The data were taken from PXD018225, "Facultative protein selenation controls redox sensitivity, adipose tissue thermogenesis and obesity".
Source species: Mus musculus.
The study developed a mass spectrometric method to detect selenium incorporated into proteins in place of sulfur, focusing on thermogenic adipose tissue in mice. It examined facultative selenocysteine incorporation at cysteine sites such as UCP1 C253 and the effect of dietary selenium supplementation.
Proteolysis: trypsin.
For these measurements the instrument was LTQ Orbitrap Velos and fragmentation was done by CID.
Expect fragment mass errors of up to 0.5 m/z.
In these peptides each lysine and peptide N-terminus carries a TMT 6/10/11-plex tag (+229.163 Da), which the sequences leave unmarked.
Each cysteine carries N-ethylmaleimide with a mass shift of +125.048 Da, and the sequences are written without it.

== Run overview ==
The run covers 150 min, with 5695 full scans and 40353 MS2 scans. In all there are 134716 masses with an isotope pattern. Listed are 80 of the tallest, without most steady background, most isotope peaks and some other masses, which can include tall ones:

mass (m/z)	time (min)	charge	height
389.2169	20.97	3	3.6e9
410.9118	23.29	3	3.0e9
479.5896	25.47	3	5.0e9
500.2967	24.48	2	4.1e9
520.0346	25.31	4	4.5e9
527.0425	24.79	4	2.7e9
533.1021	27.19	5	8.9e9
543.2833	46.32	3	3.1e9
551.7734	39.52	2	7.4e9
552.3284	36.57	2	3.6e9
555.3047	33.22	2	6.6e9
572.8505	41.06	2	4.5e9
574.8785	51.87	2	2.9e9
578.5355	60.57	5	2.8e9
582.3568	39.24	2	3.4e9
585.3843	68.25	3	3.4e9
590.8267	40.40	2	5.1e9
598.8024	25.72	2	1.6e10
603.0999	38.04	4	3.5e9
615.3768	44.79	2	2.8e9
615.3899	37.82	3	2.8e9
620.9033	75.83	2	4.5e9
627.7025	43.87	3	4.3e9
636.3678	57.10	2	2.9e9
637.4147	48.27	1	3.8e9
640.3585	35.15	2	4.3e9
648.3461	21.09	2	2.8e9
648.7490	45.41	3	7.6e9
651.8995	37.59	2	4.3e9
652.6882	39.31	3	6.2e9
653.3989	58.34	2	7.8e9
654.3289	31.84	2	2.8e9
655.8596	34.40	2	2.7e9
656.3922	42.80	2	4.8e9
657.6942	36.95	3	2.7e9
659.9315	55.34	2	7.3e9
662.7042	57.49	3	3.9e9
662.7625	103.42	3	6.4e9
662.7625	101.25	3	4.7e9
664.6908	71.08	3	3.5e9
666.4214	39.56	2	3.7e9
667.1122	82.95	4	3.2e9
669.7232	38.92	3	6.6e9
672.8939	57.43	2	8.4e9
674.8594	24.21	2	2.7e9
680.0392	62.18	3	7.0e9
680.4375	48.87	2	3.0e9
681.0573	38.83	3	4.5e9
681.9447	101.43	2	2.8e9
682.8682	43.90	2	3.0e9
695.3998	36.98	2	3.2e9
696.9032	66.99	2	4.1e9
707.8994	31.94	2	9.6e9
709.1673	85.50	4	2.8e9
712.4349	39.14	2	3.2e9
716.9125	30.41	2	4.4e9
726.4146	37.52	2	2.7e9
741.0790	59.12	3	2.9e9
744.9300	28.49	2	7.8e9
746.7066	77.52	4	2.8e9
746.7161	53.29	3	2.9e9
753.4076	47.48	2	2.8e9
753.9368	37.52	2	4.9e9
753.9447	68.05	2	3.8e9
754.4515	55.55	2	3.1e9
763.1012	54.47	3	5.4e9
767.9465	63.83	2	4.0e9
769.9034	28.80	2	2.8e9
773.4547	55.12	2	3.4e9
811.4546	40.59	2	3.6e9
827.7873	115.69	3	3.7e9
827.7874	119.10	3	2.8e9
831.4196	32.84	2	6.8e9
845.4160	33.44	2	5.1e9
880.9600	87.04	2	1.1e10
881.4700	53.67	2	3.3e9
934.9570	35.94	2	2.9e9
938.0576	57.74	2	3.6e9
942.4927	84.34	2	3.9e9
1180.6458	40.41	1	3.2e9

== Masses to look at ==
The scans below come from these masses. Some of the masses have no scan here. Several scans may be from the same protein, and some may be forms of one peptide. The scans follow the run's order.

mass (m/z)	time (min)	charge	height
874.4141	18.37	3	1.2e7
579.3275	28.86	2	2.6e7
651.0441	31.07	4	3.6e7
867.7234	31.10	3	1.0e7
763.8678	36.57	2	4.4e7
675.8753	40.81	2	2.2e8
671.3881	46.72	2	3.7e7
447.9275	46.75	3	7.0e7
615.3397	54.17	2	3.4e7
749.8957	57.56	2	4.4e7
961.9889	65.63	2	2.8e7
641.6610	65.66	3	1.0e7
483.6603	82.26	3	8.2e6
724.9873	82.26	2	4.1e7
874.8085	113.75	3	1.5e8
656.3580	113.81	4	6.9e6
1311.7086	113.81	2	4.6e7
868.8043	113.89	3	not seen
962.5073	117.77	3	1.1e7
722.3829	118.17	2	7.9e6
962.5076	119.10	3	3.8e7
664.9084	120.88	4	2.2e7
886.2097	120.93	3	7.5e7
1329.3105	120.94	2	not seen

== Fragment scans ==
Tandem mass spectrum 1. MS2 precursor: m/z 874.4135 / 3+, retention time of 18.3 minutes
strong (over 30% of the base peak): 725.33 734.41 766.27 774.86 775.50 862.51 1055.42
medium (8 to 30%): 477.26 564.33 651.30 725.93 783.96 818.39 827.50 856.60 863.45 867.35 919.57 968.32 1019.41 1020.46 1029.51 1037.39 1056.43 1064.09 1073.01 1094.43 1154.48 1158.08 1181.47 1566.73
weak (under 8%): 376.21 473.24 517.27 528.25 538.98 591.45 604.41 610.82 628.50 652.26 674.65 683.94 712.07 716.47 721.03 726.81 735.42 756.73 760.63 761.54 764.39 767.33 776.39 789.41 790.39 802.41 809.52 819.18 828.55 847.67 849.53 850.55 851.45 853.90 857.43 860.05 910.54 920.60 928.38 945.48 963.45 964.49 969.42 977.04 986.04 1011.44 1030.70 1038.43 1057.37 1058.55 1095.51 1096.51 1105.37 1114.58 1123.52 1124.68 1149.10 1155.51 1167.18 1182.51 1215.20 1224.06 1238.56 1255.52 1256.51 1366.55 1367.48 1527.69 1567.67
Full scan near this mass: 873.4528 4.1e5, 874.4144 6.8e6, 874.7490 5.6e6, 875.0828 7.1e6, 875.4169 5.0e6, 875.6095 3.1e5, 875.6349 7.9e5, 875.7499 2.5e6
Top candidate: SSLSGQSSMSGQTVSTTDSSTSNR
Confidence in the match: firm, 99%
Protein: SAM and SH3 domain-containing protein 1 (Sash1, P59808)
Matched peaks: 477.26 y4, 564.33 y5 +S, 651.30 y6 +S, 766.27 y7 +D, 867.35 y8 +T, 968.32 y9 +T, 1055.42 y10 +S, 1154.48 y11 +V, 1255.52 y12 +T, 1527.69 y15 +SGQ, 764.39 y15++, 517.27 b3 +SSL, 604.41 b4 +S, 789.41 b6 +GQ, 963.45 b8 +SS, 1094.43 b9 +M, 1181.47 b10 +S, 1238.56 b11 +G, 734.41 b13++ +QT, 1566.73 b14 +V, 783.96 b14++, 827.50 b15++ +S, 928.38 b17++ +TT, 1029.51 b19++ +DS, 1073.01 b20++ +S, 1123.52 b21++ +T, 1224.06 b23++ +SN, 1037.39 y10-H2O, 945.48 b8-H2O, 725.33 b13-H2O++, 774.86 b14-H2O++, 818.39 b15-H2O++, 919.57 b17-H2O++, 1064.09 b20-H2O++, 1158.08 b22-H2O++, 652.26 y6 iso1, 767.33 y7 iso1, 790.39 b6 iso1, 964.49 b8 iso1, 969.42 y9 iso1, 1056.43 y10 iso1, 1095.51 b9 iso1, 1155.51 y11 iso1, 1182.51 b10 iso1, 1256.51 y12 iso1, 1567.67 b14 iso1

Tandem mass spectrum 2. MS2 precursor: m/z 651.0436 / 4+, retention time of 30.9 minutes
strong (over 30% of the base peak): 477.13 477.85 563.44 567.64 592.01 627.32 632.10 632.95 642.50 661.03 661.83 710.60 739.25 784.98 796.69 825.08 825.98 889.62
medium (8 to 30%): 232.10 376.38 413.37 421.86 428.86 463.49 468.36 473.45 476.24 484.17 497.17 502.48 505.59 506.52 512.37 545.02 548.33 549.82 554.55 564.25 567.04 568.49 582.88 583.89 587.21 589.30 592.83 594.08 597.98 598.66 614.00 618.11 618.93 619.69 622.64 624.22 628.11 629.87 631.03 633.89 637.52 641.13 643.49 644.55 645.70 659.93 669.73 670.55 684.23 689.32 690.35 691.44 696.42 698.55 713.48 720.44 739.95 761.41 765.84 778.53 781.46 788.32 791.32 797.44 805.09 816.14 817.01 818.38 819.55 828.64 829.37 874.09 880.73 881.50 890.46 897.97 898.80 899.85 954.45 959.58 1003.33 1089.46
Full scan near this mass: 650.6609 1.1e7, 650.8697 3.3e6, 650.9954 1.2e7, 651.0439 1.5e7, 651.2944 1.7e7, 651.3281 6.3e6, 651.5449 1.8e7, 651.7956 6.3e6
Top candidate: HTCEQGDGVGPYGWEFHDGR
Confidence in the match: firm, 99%
Protein: Mannosyl-oligosaccharide glucosidase (Mogs, Q80UM7)
Matched peaks: 232.10 y2 +GR, 484.17 y4 +HD, 1003.33 y8, 632.10 y10++ +PY, 661.03 y11++ +G, 710.60 y12++ +V, 739.25 y13++ +G, 796.69 y14++ +D, 825.08 y15++ +G, 468.36 b2 +HT, 696.42 b3 +C, 413.37 b4++ +E, 477.13 b5++ +Q, 563.44 b7++ +GD, 592.01 b8++ +G, 669.73 b10++ +VG, 828.64 b13++ +PYG

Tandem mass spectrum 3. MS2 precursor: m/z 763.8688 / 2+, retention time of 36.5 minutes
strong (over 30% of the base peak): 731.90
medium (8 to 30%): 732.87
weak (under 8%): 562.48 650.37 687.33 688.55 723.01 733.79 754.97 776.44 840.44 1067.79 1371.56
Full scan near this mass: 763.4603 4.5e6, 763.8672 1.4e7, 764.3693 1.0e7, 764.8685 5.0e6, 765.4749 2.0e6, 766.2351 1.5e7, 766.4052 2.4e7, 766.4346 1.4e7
Top candidate: NCDMM[Oxidation]WK
Confidence in the match: tentative, 55%
Runners-up: NCDM[Oxidation]MWK [speculative, 35%]
The doubt is over which residue is modified.
Protein: Dihydropteridine reductase (Qdpr, Q8BVI4)
Matched peaks (best match): 562.48 y2 +WK, 840.44 y4 +MM[Oxidation], 687.33 b3 +NCD, 754.97 prec-H2O++

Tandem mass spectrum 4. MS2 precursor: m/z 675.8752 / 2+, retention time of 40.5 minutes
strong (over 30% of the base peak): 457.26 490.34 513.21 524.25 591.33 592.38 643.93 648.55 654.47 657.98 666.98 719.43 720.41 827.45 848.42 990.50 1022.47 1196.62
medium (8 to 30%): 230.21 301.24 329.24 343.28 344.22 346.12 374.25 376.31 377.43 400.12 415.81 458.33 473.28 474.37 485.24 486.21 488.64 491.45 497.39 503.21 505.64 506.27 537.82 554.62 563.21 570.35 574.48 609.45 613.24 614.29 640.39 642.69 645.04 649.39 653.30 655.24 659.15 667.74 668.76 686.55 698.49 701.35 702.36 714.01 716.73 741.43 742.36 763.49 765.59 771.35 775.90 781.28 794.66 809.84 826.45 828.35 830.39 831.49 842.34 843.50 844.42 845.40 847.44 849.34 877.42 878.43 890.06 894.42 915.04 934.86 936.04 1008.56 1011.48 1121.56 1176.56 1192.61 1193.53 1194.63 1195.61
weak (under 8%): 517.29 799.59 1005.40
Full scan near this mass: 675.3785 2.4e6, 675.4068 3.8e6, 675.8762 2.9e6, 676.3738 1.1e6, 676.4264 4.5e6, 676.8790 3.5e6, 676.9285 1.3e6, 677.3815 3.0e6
Top candidate: VQLQEYWR
Confidence in the match: good, 95%
Protein: CDP-diacylglycerol--glycerol-3-phosphate 3-phosphatidyltransferase, mitochondrial (Pgs1, Q8BHF7)
Matched peaks: 524.25 y3 +YWR, 653.30 y4 +E, 781.28 y5 +Q, 894.42 y6 +L, 1022.47 y7 +Q, 329.24 b1 +V, 457.26 b2 +Q, 570.35 b3 +L, 698.49 b4 +Q, 827.45 b5 +E, 990.50 b6 +Y, 1176.56 b7 +W, 506.27 y3-H2O, 877.42 y6-NH3, 1005.40 y7-NH3, 301.24 a1, 799.59 a5, 666.98 prec-H2O++, 828.35 b5 iso1

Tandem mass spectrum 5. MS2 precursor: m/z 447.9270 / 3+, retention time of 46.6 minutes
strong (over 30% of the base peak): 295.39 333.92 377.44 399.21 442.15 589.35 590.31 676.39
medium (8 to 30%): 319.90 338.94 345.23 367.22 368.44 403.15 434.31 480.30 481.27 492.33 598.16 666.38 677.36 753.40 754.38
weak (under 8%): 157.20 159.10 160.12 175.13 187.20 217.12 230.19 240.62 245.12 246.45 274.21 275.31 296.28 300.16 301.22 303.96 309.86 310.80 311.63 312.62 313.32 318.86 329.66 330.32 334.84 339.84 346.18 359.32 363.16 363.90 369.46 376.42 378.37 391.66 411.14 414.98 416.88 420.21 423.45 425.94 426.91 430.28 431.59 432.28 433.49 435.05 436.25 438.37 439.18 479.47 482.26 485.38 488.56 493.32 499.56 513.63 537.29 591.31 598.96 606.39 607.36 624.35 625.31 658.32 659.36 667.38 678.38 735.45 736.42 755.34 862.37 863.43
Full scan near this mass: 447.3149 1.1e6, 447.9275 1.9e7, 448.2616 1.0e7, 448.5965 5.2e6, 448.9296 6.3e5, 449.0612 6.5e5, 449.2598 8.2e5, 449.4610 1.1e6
Top candidate: HLWSPFGLR
Confidence in the match: firm, 99%
Protein: Mannosyl-oligosaccharide glucosidase (Mogs, Q80UM7)
Matched peaks: 345.23 y3 +GLR, 492.33 y4 +F, 589.35 y5 +P, 295.39 y5++, 676.39 y6 +S, 338.94 y6++, 862.37 y7 +W, 367.22 b1 +H, 480.30 b2 +L, 666.38 b3 +W, 333.92 b3++, 753.40 b4 +S, 377.44 b4++, 735.45 b4-H2O, 368.44 b4-H2O++, 442.15 prec-H2O+++, 159.10 immonium W, 481.27 b2 iso1, 736.42 b4-H2O iso1

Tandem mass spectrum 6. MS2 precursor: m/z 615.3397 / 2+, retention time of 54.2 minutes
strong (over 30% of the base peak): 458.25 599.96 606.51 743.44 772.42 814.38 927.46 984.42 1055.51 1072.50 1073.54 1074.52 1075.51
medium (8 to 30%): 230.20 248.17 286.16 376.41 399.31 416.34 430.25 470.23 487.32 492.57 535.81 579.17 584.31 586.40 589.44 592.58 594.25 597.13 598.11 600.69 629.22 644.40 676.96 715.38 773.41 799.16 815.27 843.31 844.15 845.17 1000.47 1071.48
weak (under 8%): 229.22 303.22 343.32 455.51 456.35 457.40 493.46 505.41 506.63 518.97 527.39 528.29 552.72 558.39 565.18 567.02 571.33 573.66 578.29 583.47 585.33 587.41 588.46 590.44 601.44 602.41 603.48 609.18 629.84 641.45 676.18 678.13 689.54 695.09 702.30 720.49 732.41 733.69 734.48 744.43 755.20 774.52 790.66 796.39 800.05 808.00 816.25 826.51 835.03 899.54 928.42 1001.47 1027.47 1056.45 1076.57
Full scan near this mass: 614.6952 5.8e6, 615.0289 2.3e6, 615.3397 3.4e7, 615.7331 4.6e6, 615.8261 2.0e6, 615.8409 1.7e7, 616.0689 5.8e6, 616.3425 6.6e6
Top candidate: CWVALGAR
Confidence in the match: firm, 99%
Protein: Mannosyl-oligosaccharide glucosidase (Mogs, Q80UM7)
Matched peaks: 303.22 y3 +GAR, 416.34 y4 +L, 487.32 y5 +A, 586.40 y6 +V, 772.42 y7 +W, 458.25 b1 +C, 644.40 b2 +W, 743.44 b3 +V, 814.38 b4 +A, 927.46 b5 +L, 984.42 b6 +G, 1055.51 b7 +A, 229.22 y2-NH3, 286.16 y3-NH3, 470.23 y5-NH3, 796.39 b4-H2O, 430.25 a1, 715.38 a3, 899.54 a5, 606.51 prec-H2O++, 587.41 y6 iso1, 744.43 b3 iso1, 773.41 y7 iso1, 815.27 b4 iso1, 928.42 b5 iso1, 1056.45 b7 iso1

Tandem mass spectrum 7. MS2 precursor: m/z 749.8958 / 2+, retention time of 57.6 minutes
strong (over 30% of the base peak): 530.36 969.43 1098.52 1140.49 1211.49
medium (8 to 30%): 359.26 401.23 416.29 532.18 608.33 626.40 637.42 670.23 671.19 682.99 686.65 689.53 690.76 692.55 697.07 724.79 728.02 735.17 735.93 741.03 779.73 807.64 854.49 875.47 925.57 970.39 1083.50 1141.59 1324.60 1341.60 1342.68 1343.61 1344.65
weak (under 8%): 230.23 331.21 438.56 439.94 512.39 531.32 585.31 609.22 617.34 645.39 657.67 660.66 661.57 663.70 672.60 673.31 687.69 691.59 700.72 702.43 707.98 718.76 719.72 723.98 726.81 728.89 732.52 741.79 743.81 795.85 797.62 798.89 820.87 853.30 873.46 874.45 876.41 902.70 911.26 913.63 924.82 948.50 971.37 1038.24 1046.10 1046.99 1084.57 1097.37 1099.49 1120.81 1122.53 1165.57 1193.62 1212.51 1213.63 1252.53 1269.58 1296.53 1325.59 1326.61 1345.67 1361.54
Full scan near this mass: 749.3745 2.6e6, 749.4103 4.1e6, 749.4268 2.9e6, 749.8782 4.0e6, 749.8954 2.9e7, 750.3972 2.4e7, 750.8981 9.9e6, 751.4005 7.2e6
Top candidate: EGPLCDELIR
Confidence in the match: firm, 99%
Protein: 116 kDa U5 small nuclear ribonucleoprotein component (Eftud2, O08810)
Matched peaks: 401.23 y3 +LIR, 530.36 y4 +E, 645.39 y5 +D, 873.46 y6 +C, 1083.50 y8 +PL, 1140.49 y9 +G, 359.26 b1 +E, 416.29 b2 +G, 626.40 b4 +PL, 854.49 b5 +C, 969.43 b6 +D, 1098.52 b7 +E, 1211.49 b8 +L, 1324.60 b9 +I, 1122.53 y9-H2O, 608.33 b4-H2O, 1193.62 b8-H2O, 331.21 a1, 741.03 prec-H2O++, 531.32 y4 iso1, 609.22 b4-H2O iso1, 874.45 y6 iso1, 970.39 b6 iso1, 1084.57 y8 iso1, 1099.49 b7 iso1, 1141.59 y9 iso1, 1212.51 b8 iso1, 1325.59 b9 iso1

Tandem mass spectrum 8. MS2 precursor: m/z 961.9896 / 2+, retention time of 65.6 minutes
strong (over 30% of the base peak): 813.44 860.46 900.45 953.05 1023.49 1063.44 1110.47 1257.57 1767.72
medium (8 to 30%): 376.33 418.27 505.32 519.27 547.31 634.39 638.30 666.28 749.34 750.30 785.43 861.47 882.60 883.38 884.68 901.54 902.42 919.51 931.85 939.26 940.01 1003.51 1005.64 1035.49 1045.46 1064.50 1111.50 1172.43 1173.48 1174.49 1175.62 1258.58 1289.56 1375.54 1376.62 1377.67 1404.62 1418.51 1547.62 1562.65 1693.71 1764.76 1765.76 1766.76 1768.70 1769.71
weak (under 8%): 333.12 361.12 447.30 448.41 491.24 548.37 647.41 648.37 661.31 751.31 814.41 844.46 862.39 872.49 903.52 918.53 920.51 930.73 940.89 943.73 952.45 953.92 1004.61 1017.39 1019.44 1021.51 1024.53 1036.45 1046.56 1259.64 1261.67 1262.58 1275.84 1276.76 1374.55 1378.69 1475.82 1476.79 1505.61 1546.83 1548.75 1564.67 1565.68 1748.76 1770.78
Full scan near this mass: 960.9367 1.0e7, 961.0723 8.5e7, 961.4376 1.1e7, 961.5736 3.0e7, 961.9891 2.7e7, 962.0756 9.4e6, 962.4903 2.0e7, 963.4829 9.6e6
Top candidate: MGTFFSYPEEEK
Confidence in the match: firm, 99%
Protein: SAM and SH3 domain-containing protein 1 (Sash1, P59808)
Matched peaks: 376.33 y1 +K, 505.32 y2 +E, 634.39 y3 +E, 860.46 y5 +PE, 1023.49 y6 +Y, 1110.47 y7 +S, 1257.57 y8 +F, 1404.62 y9 +F, 1505.61 y10 +T, 1562.65 y11 +G, 361.12 b1 +M, 418.27 b2 +G, 519.27 b3 +T, 666.28 b4 +F, 813.44 b5 +F, 900.45 b6 +S, 1063.44 b7 +Y, 1289.56 b9 +PE, 1418.51 b10 +E, 1547.62 b11 +E, 648.37 b4-H2O, 1045.46 b7-H2O, 333.12 a1, 491.24 a3, 638.30 a4, 785.43 a5, 872.49 a6, 1035.49 a7, 1261.67 a9, 953.05 prec-H2O++, 814.41 b5 iso1, 861.47 y5 iso1, 901.54 b6 iso1, 1024.53 y6 iso1, 1046.56 b7-H2O iso1, 1064.50 b7 iso1, 1111.50 y7 iso1, 1258.58 y8 iso1, 1548.75 b11 iso1

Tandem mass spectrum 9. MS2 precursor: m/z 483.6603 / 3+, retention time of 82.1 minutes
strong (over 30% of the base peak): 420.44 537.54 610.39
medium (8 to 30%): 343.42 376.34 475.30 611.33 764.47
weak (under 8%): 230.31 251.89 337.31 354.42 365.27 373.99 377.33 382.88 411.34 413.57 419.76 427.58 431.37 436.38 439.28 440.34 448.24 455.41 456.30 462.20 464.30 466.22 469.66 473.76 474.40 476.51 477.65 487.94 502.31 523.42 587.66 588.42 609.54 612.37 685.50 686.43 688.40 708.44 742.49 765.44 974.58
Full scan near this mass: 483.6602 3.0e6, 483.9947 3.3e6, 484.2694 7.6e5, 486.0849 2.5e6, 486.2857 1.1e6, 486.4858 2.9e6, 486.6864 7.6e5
Top candidate: LPGLPGPLVK
Confidence in the match: firm, 99%
Protein: Macrophage-expressed gene 1 protein (Mpeg1, A1L314)
Matched peaks: 376.34 y1 +K, 475.30 y2 +V, 588.42 y3 +L, 685.50 y4 +P, 343.42 y4++, 742.49 y5 +G, 420.44 y6++ +P, 610.39 b4, 354.42 b5++ +P, 764.47 b6 +G, 382.88 b6++, 431.37 b7++ +P, 974.58 b8 +L, 487.94 b8++, 537.54 b9++ +V, 377.33 y1 iso1, 611.33 b4 iso1, 686.43 y4 iso1, 765.44 b6 iso1

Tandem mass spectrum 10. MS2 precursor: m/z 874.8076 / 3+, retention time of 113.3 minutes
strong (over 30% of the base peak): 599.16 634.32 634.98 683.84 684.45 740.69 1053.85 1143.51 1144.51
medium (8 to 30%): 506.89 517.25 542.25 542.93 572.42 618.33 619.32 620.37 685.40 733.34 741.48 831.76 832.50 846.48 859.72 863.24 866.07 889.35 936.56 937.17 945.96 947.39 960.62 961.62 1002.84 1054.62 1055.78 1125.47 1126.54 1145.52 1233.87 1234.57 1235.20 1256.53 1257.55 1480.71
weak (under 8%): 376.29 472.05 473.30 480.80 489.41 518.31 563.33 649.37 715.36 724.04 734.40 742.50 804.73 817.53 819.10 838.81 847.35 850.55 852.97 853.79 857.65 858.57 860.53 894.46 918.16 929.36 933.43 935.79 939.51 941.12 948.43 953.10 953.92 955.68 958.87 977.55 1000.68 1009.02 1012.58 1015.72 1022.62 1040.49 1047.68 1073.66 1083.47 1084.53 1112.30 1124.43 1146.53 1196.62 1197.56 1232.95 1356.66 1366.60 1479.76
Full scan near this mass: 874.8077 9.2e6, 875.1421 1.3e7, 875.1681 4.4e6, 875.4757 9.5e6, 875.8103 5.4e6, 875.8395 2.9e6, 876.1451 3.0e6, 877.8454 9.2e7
Top candidate: NSGMPPGAAAIAVLPVTLDTPMNR
Confidence in the match: firm, 99%
Protein: Dihydropteridine reductase (Qdpr, Q8BVI4)
Matched peaks: 517.25 y4, 618.33 y5 +T, 733.34 y6 +D, 846.48 y7 +L, 947.39 y8 +T, 1143.51 y10 +PV, 572.42 y10++, 1256.53 y11 +L, 953.92 y19++, 1002.84 y20++ +P, 619.32 b4, 1012.58 b9, 506.89 b9++, 1083.47 b10 +A, 542.25 b10++, 1196.62 b11 +I, 634.32 b12++ +A, 683.84 b13++ +V, 1479.76 b14 +L, 740.69 b14++, 889.35 b17++ +PVT, 1053.85 b20++ +LDT, 715.36 y6-H2O, 1125.47 y10-H2O, 832.50 y16-H2O++, 936.56 b18-H2O++, 945.96 b18++ or y19-NH3++, 518.31 y4 iso1, 620.37 b4 iso1, 734.40 y6 iso1, 847.35 y7 iso1, 948.43 y8 iso1, 1084.53 b10 iso1, 1144.51 y10 iso1, 1257.55 y11 iso1

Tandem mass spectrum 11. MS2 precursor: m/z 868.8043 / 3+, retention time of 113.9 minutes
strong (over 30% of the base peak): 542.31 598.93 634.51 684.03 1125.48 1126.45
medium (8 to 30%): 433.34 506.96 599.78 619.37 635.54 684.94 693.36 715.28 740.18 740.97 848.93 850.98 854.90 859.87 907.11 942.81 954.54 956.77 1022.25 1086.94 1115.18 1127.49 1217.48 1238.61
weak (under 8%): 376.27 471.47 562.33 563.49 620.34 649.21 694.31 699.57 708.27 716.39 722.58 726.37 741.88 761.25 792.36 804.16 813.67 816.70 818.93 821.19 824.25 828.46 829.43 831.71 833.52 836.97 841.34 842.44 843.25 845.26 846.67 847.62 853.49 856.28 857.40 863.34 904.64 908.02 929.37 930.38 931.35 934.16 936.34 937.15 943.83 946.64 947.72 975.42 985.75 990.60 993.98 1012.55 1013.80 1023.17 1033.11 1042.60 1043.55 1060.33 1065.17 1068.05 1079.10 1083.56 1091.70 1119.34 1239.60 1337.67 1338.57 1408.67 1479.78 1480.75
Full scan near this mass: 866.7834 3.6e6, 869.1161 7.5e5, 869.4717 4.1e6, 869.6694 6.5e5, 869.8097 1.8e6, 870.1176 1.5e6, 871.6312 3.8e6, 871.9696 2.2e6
Top candidate: NSGMPPGAAAIAVLPVT[Dehydrated]LDTPMNR
Confidence in the match: speculative, 20%
Runners-up: NSGMPPGAAAIAVLPVTLD[Dehydrated]TPMNR [speculative, 10%]
The doubt is over which residue is modified.
Protein: Dihydropteridine reductase (Qdpr, Q8BVI4), if the peptide is right
Matched peaks (best match): 929.37 y8, 1125.48 y10 +PV, 1238.61 y11 +L, 1337.67 y12 +V, 1408.67 y13 +A, 619.37 b4, 1012.55 b9, 506.96 b9++, 1083.56 b10 +A, 542.31 b10++, 598.93 b11++ +I, 634.51 b12++ +A, 684.03 b13++ +V, 1479.78 b14 +L, 740.18 b14++, 715.28 y6-H2O, 620.34 b4 iso1, 1126.45 y10 iso1, 1239.60 y11 iso1, 1338.57 y12 iso1, 1480.75 b14 iso1

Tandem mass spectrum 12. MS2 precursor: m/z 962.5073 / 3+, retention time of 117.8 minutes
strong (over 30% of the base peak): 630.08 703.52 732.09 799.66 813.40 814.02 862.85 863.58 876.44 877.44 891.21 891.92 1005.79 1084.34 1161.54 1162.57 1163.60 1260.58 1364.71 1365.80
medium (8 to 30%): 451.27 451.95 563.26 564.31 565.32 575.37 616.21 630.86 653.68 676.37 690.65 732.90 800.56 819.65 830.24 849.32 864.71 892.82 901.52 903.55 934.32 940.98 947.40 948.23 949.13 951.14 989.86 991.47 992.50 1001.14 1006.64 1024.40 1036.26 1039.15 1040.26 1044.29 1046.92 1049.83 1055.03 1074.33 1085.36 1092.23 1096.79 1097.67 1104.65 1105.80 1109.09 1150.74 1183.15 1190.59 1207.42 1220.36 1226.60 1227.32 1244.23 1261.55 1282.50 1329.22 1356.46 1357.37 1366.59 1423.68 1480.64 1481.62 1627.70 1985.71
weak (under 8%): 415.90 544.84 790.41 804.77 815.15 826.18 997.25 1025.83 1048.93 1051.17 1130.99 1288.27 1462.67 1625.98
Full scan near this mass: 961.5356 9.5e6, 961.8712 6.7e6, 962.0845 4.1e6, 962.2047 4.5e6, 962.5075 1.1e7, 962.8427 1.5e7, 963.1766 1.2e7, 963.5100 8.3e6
Top candidate: NEKAPMEFGYVGIDSILEQMR
Confidence in the match: firm, 99%
Protein: Septin-9 (Septin9, Q80UG5)
Matched peaks: 563.26 y4, 676.37 y5 +L, 876.44 y7 +SI, 991.47 y8 +D, 1104.65 y9 +I, 1161.54 y10 +G, 1260.58 y11 +V, 1423.68 y12 +Y, 1480.64 y13 +G, 1627.70 y14 +F, 1207.42 y19++, 415.90 b3++ +NEK, 901.52 b4 +A, 451.27 b4++, 565.32 b6++ +PM, 630.08 b7++ +E, 703.52 b8++ +F, 732.09 b9++ +G, 1625.98 b10 +Y, 813.40 b10++, 862.85 b11++ +V, 891.92 b12++ +G, 948.23 b13++ +I, 1005.79 b14++ +D, 1048.93 b15++ +S, 1226.60 b18++ +ILE, 1356.46 b20++ +QM, 1040.26 b15-H2O++, 1096.79 b16-H2O++, 1162.57 y10 iso1, 1261.55 y11 iso1, 1481.62 y13 iso1

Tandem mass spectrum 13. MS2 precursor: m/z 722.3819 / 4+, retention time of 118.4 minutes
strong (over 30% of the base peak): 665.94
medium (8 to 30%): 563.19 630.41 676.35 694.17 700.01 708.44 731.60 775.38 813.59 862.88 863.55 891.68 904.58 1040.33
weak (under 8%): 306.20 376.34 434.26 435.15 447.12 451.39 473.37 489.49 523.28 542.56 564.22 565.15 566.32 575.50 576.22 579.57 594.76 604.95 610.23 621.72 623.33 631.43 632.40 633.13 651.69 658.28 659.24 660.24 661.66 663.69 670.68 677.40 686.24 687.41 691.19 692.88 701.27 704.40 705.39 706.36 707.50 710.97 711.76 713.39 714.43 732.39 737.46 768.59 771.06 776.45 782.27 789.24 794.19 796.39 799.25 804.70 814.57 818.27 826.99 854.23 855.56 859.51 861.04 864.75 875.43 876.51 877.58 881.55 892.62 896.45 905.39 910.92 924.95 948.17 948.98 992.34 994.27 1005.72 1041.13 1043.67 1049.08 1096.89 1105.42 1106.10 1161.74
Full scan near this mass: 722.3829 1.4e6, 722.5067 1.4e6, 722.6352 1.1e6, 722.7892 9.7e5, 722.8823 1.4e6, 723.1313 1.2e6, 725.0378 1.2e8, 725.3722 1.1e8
Top candidate: NEKAPMEFGYVGIDSILEQMR picked at isotope +1
Confidence in the match: firm, 98%
Protein: Septin-9 (Septin9, Q80UG5)
Matched peaks: 434.26 y3 +QMR, 563.19 y4 +E, 676.35 y5 +L, 876.51 y7 +SI, 1161.74 y10 +GID, 862.88 b11++, 891.68 b12++ +G, 948.17 b13++ +I, 1005.72 b14++ +D, 1049.08 b15++ +S, 1040.33 b15-H2O++, 813.59 b10++ or b3-NH3, 564.22 y4 iso1, 677.40 y5 iso1, 877.58 y7 iso1

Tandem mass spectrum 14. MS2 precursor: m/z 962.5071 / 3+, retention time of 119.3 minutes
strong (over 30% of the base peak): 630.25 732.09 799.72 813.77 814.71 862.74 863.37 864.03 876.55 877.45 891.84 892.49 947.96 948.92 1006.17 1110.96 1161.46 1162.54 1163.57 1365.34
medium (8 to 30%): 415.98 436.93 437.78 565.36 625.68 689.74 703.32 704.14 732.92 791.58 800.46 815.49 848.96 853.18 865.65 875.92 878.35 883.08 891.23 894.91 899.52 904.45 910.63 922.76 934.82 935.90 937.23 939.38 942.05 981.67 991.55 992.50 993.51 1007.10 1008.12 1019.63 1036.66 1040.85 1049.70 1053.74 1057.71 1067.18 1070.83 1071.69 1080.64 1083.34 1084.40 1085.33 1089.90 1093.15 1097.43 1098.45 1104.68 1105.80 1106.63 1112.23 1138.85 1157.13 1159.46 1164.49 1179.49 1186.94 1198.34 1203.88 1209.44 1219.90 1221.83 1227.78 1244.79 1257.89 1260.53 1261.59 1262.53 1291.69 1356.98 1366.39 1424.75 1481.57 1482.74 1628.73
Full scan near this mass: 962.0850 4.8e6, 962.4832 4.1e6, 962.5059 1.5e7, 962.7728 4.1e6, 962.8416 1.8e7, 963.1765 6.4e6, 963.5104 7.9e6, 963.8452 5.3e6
The same precursor as scan 12, but 2 min later. Shared peaks include that scan's b10++, b12++, b13++, y7, y8, y9, y10 and y11.
Top candidate: NEKAPMEFGYVGIDSILEQMR
Confidence in the match: firm, 99%
Protein: Septin-9 (Septin9, Q80UG5)
Matched peaks: 876.55 y7, 991.55 y8 +D, 1104.68 y9 +I, 1161.46 y10 +G, 1260.53 y11 +V, 415.98 b3++ +NEK, 565.36 b6++ +APM, 732.09 b9++ +EFG, 813.77 b10++ +Y, 863.37 b11++ +V, 891.84 b12++ +G, 947.96 b13++ +I, 1105.80 b16++ +DSI, 1162.54 b17++ +L, 981.67 b5-NH3, 1261.59 y11 iso1

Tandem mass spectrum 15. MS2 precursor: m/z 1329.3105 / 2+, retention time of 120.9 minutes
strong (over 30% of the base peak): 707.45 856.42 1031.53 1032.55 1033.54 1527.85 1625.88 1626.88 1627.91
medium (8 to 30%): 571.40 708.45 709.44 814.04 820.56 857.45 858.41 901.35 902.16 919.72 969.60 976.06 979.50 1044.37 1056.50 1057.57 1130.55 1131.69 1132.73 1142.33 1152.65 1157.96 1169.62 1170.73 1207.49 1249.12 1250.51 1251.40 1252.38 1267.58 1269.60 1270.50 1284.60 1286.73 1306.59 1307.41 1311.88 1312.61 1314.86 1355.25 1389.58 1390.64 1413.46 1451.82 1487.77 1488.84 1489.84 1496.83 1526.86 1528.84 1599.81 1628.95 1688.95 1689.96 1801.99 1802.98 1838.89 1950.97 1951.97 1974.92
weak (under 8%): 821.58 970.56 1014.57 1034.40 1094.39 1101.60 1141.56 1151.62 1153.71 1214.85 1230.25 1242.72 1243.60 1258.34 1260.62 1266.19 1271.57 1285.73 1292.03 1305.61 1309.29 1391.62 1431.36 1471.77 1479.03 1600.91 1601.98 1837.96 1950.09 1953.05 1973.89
Top candidate: NINIGDISIKVPN[Deamidated]LPSFK
Confidence in the match: good, 90%
Protein: AP-3 complex subunit sigma-1 (Ap3s1, Q9DCR2)
Matched peaks: 707.45 y4, 820.56 y5 +L, 1032.55 y7 +PN[Deamidated], 1131.69 y8 +V, 1488.84 y9 +K, 1688.95 y11 +SI, 1801.99 y12 +I, 1101.60 y16++, 571.40 b3 +NIN, 856.42 b6 +IGD, 969.60 b7 +I, 1056.50 b8 +S, 1169.62 b9 +I, 1526.86 b10 +K, 1625.88 b11 +V, 1837.96 b13 +PN[Deamidated], 1950.97 b14 +L, 976.06 b14++, 1014.57 y7-H2O, 1471.77 y9-NH3, 1151.62 b9-H2O, 1152.65 b9-NH3, 821.58 y5 iso1, 970.56 b7 iso1, 1033.54 y7 iso1, 1132.73 y8 iso1, 1153.71 b9-NH3 iso1, 1489.84 y9 iso1, 1689.96 y11 iso1, 1802.98 y12 iso1, 1838.89 b13 iso1

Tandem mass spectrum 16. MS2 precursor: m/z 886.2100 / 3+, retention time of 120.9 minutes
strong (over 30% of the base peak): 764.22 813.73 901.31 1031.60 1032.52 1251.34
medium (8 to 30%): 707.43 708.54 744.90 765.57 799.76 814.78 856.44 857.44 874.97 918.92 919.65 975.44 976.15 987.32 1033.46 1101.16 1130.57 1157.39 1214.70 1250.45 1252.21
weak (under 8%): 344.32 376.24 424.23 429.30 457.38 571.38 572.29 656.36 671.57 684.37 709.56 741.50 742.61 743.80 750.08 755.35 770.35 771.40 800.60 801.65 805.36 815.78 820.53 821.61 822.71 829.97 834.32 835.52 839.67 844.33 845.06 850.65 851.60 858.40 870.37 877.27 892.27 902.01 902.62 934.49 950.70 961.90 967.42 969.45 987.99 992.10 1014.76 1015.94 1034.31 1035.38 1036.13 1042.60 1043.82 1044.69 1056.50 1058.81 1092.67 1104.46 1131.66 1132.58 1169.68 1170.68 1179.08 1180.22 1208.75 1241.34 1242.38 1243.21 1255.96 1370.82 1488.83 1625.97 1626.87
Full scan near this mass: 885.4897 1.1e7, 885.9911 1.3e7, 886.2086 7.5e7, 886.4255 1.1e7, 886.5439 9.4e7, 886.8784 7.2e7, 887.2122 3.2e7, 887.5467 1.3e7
Against scan 15, the neutral mass is about 1.00 Da lighter. Shared peaks include that scan's b6, b7, b8, b9, b11, y4, y5 and y16++.
Top candidate: NINIGDISIKVPNLPSFK
Confidence in the match: firm, 99%
Protein: AP-3 complex subunit sigma-1 (Ap3s1, Q9DCR2)
Matched peaks: 376.24 y1 +K, 707.43 y4 +PSF, 820.53 y5 +L, 934.49 y6 +N, 1031.60 y7 +P, 1130.57 y8 +V, 744.90 y9++ +K, 901.31 y12++ +ISI, 987.32 y14++ +GD, 1043.82 y15++ +I, 1101.16 y16++ +N, 1157.39 y17++ +I, 344.32 b1 +N, 457.38 b2 +I, 571.38 b3 +N, 684.37 b4 +I, 741.50 b5 +G, 856.44 b6 +D, 969.45 b7 +I, 1056.50 b8 +S, 1169.68 b9 +I, 764.22 b10++ +K, 1625.97 b11 +V, 813.73 b11++, 918.92 b13++ +PN, 975.44 b14++ +L, 429.30 a2, 572.29 b3 iso1, 708.54 y4 iso1, 821.61 y5 iso1, 857.44 b6 iso1, 1032.52 y7 iso1, 1131.66 y8 iso1, 1170.68 b9 iso1, 1626.87 b11 iso1

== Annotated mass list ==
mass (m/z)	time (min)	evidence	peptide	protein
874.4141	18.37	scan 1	SSLSGQSSMSGQTVSTTDSSTSNR	Sash1
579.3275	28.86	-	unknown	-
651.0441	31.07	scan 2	HTCEQGDGVGPYGWEFHDGR	Mogs
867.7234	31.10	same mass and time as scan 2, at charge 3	HTCEQGDGVGPYGWEFHDGR	Mogs
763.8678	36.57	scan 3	NCDMM[Oxidation]WK (site uncertain)	Qdpr
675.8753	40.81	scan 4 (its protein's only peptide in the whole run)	VQLQEYWR	Pgs1 (rests on one peptide)
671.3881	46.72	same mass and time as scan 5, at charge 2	HLWSPFGLR	Mogs
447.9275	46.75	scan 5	HLWSPFGLR	Mogs
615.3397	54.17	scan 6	CWVALGAR	Mogs
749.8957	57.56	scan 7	EGPLCDELIR	Eftud2
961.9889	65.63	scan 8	MGTFFSYPEEEK	Sash1
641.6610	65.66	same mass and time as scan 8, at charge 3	MGTFFSYPEEEK	Sash1
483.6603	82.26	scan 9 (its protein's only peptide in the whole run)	LPGLPGPLVK	Mpeg1 (rests on one peptide)
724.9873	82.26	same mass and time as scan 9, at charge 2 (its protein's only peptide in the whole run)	LPGLPGPLVK	Mpeg1 (rests on one peptide)
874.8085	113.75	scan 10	NSGMPPGAAAIAVLPVTLDTPMNR	Qdpr
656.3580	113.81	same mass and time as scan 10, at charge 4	NSGMPPGAAAIAVLPVTLDTPMNR	Qdpr
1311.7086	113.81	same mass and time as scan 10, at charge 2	NSGMPPGAAAIAVLPVTLDTPMNR	Qdpr
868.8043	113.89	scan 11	NSGMPPGAAAIAVLPVT[Dehydrated]LDTPMNR (only a guess)	Qdpr, if the peptide is right
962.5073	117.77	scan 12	NEKAPMEFGYVGIDSILEQMR	Septin9
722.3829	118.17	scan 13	NEKAPMEFGYVGIDSILEQMR picked at isotope +1	Septin9
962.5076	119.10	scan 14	NEKAPMEFGYVGIDSILEQMR	Septin9
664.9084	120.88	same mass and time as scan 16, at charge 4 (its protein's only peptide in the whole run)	NINIGDISIKVPNLPSFK	Ap3s1 (rests on one peptide)
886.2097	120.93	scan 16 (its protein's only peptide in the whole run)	NINIGDISIKVPNLPSFK	Ap3s1 (rests on one peptide)
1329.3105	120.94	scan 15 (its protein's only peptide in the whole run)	NINIGDISIKVPN[Deamidated]LPSFK	Ap3s1 (rests on one peptide)

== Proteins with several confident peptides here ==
- Scans 1 and 8: 2 peptides of SAM and SH3 domain-containing protein 1 (Sash1, P59808). These scans cover residues 362-373 and 506-529 of its 1230 residues.
- Scans 2, 5 and 6: 3 peptides of Mannosyl-oligosaccharide glucosidase (Mogs, Q80UM7). These scans cover residues 134-153, 599-606 and 718-726 of its 834 residues.
- Scans 3 and 10: 2 peptides of Dihydropteridine reductase (Qdpr, Q8BVI4). These scans cover residues 100-106 and 165-188 of its 241 residues. Scan 11 may belong here too.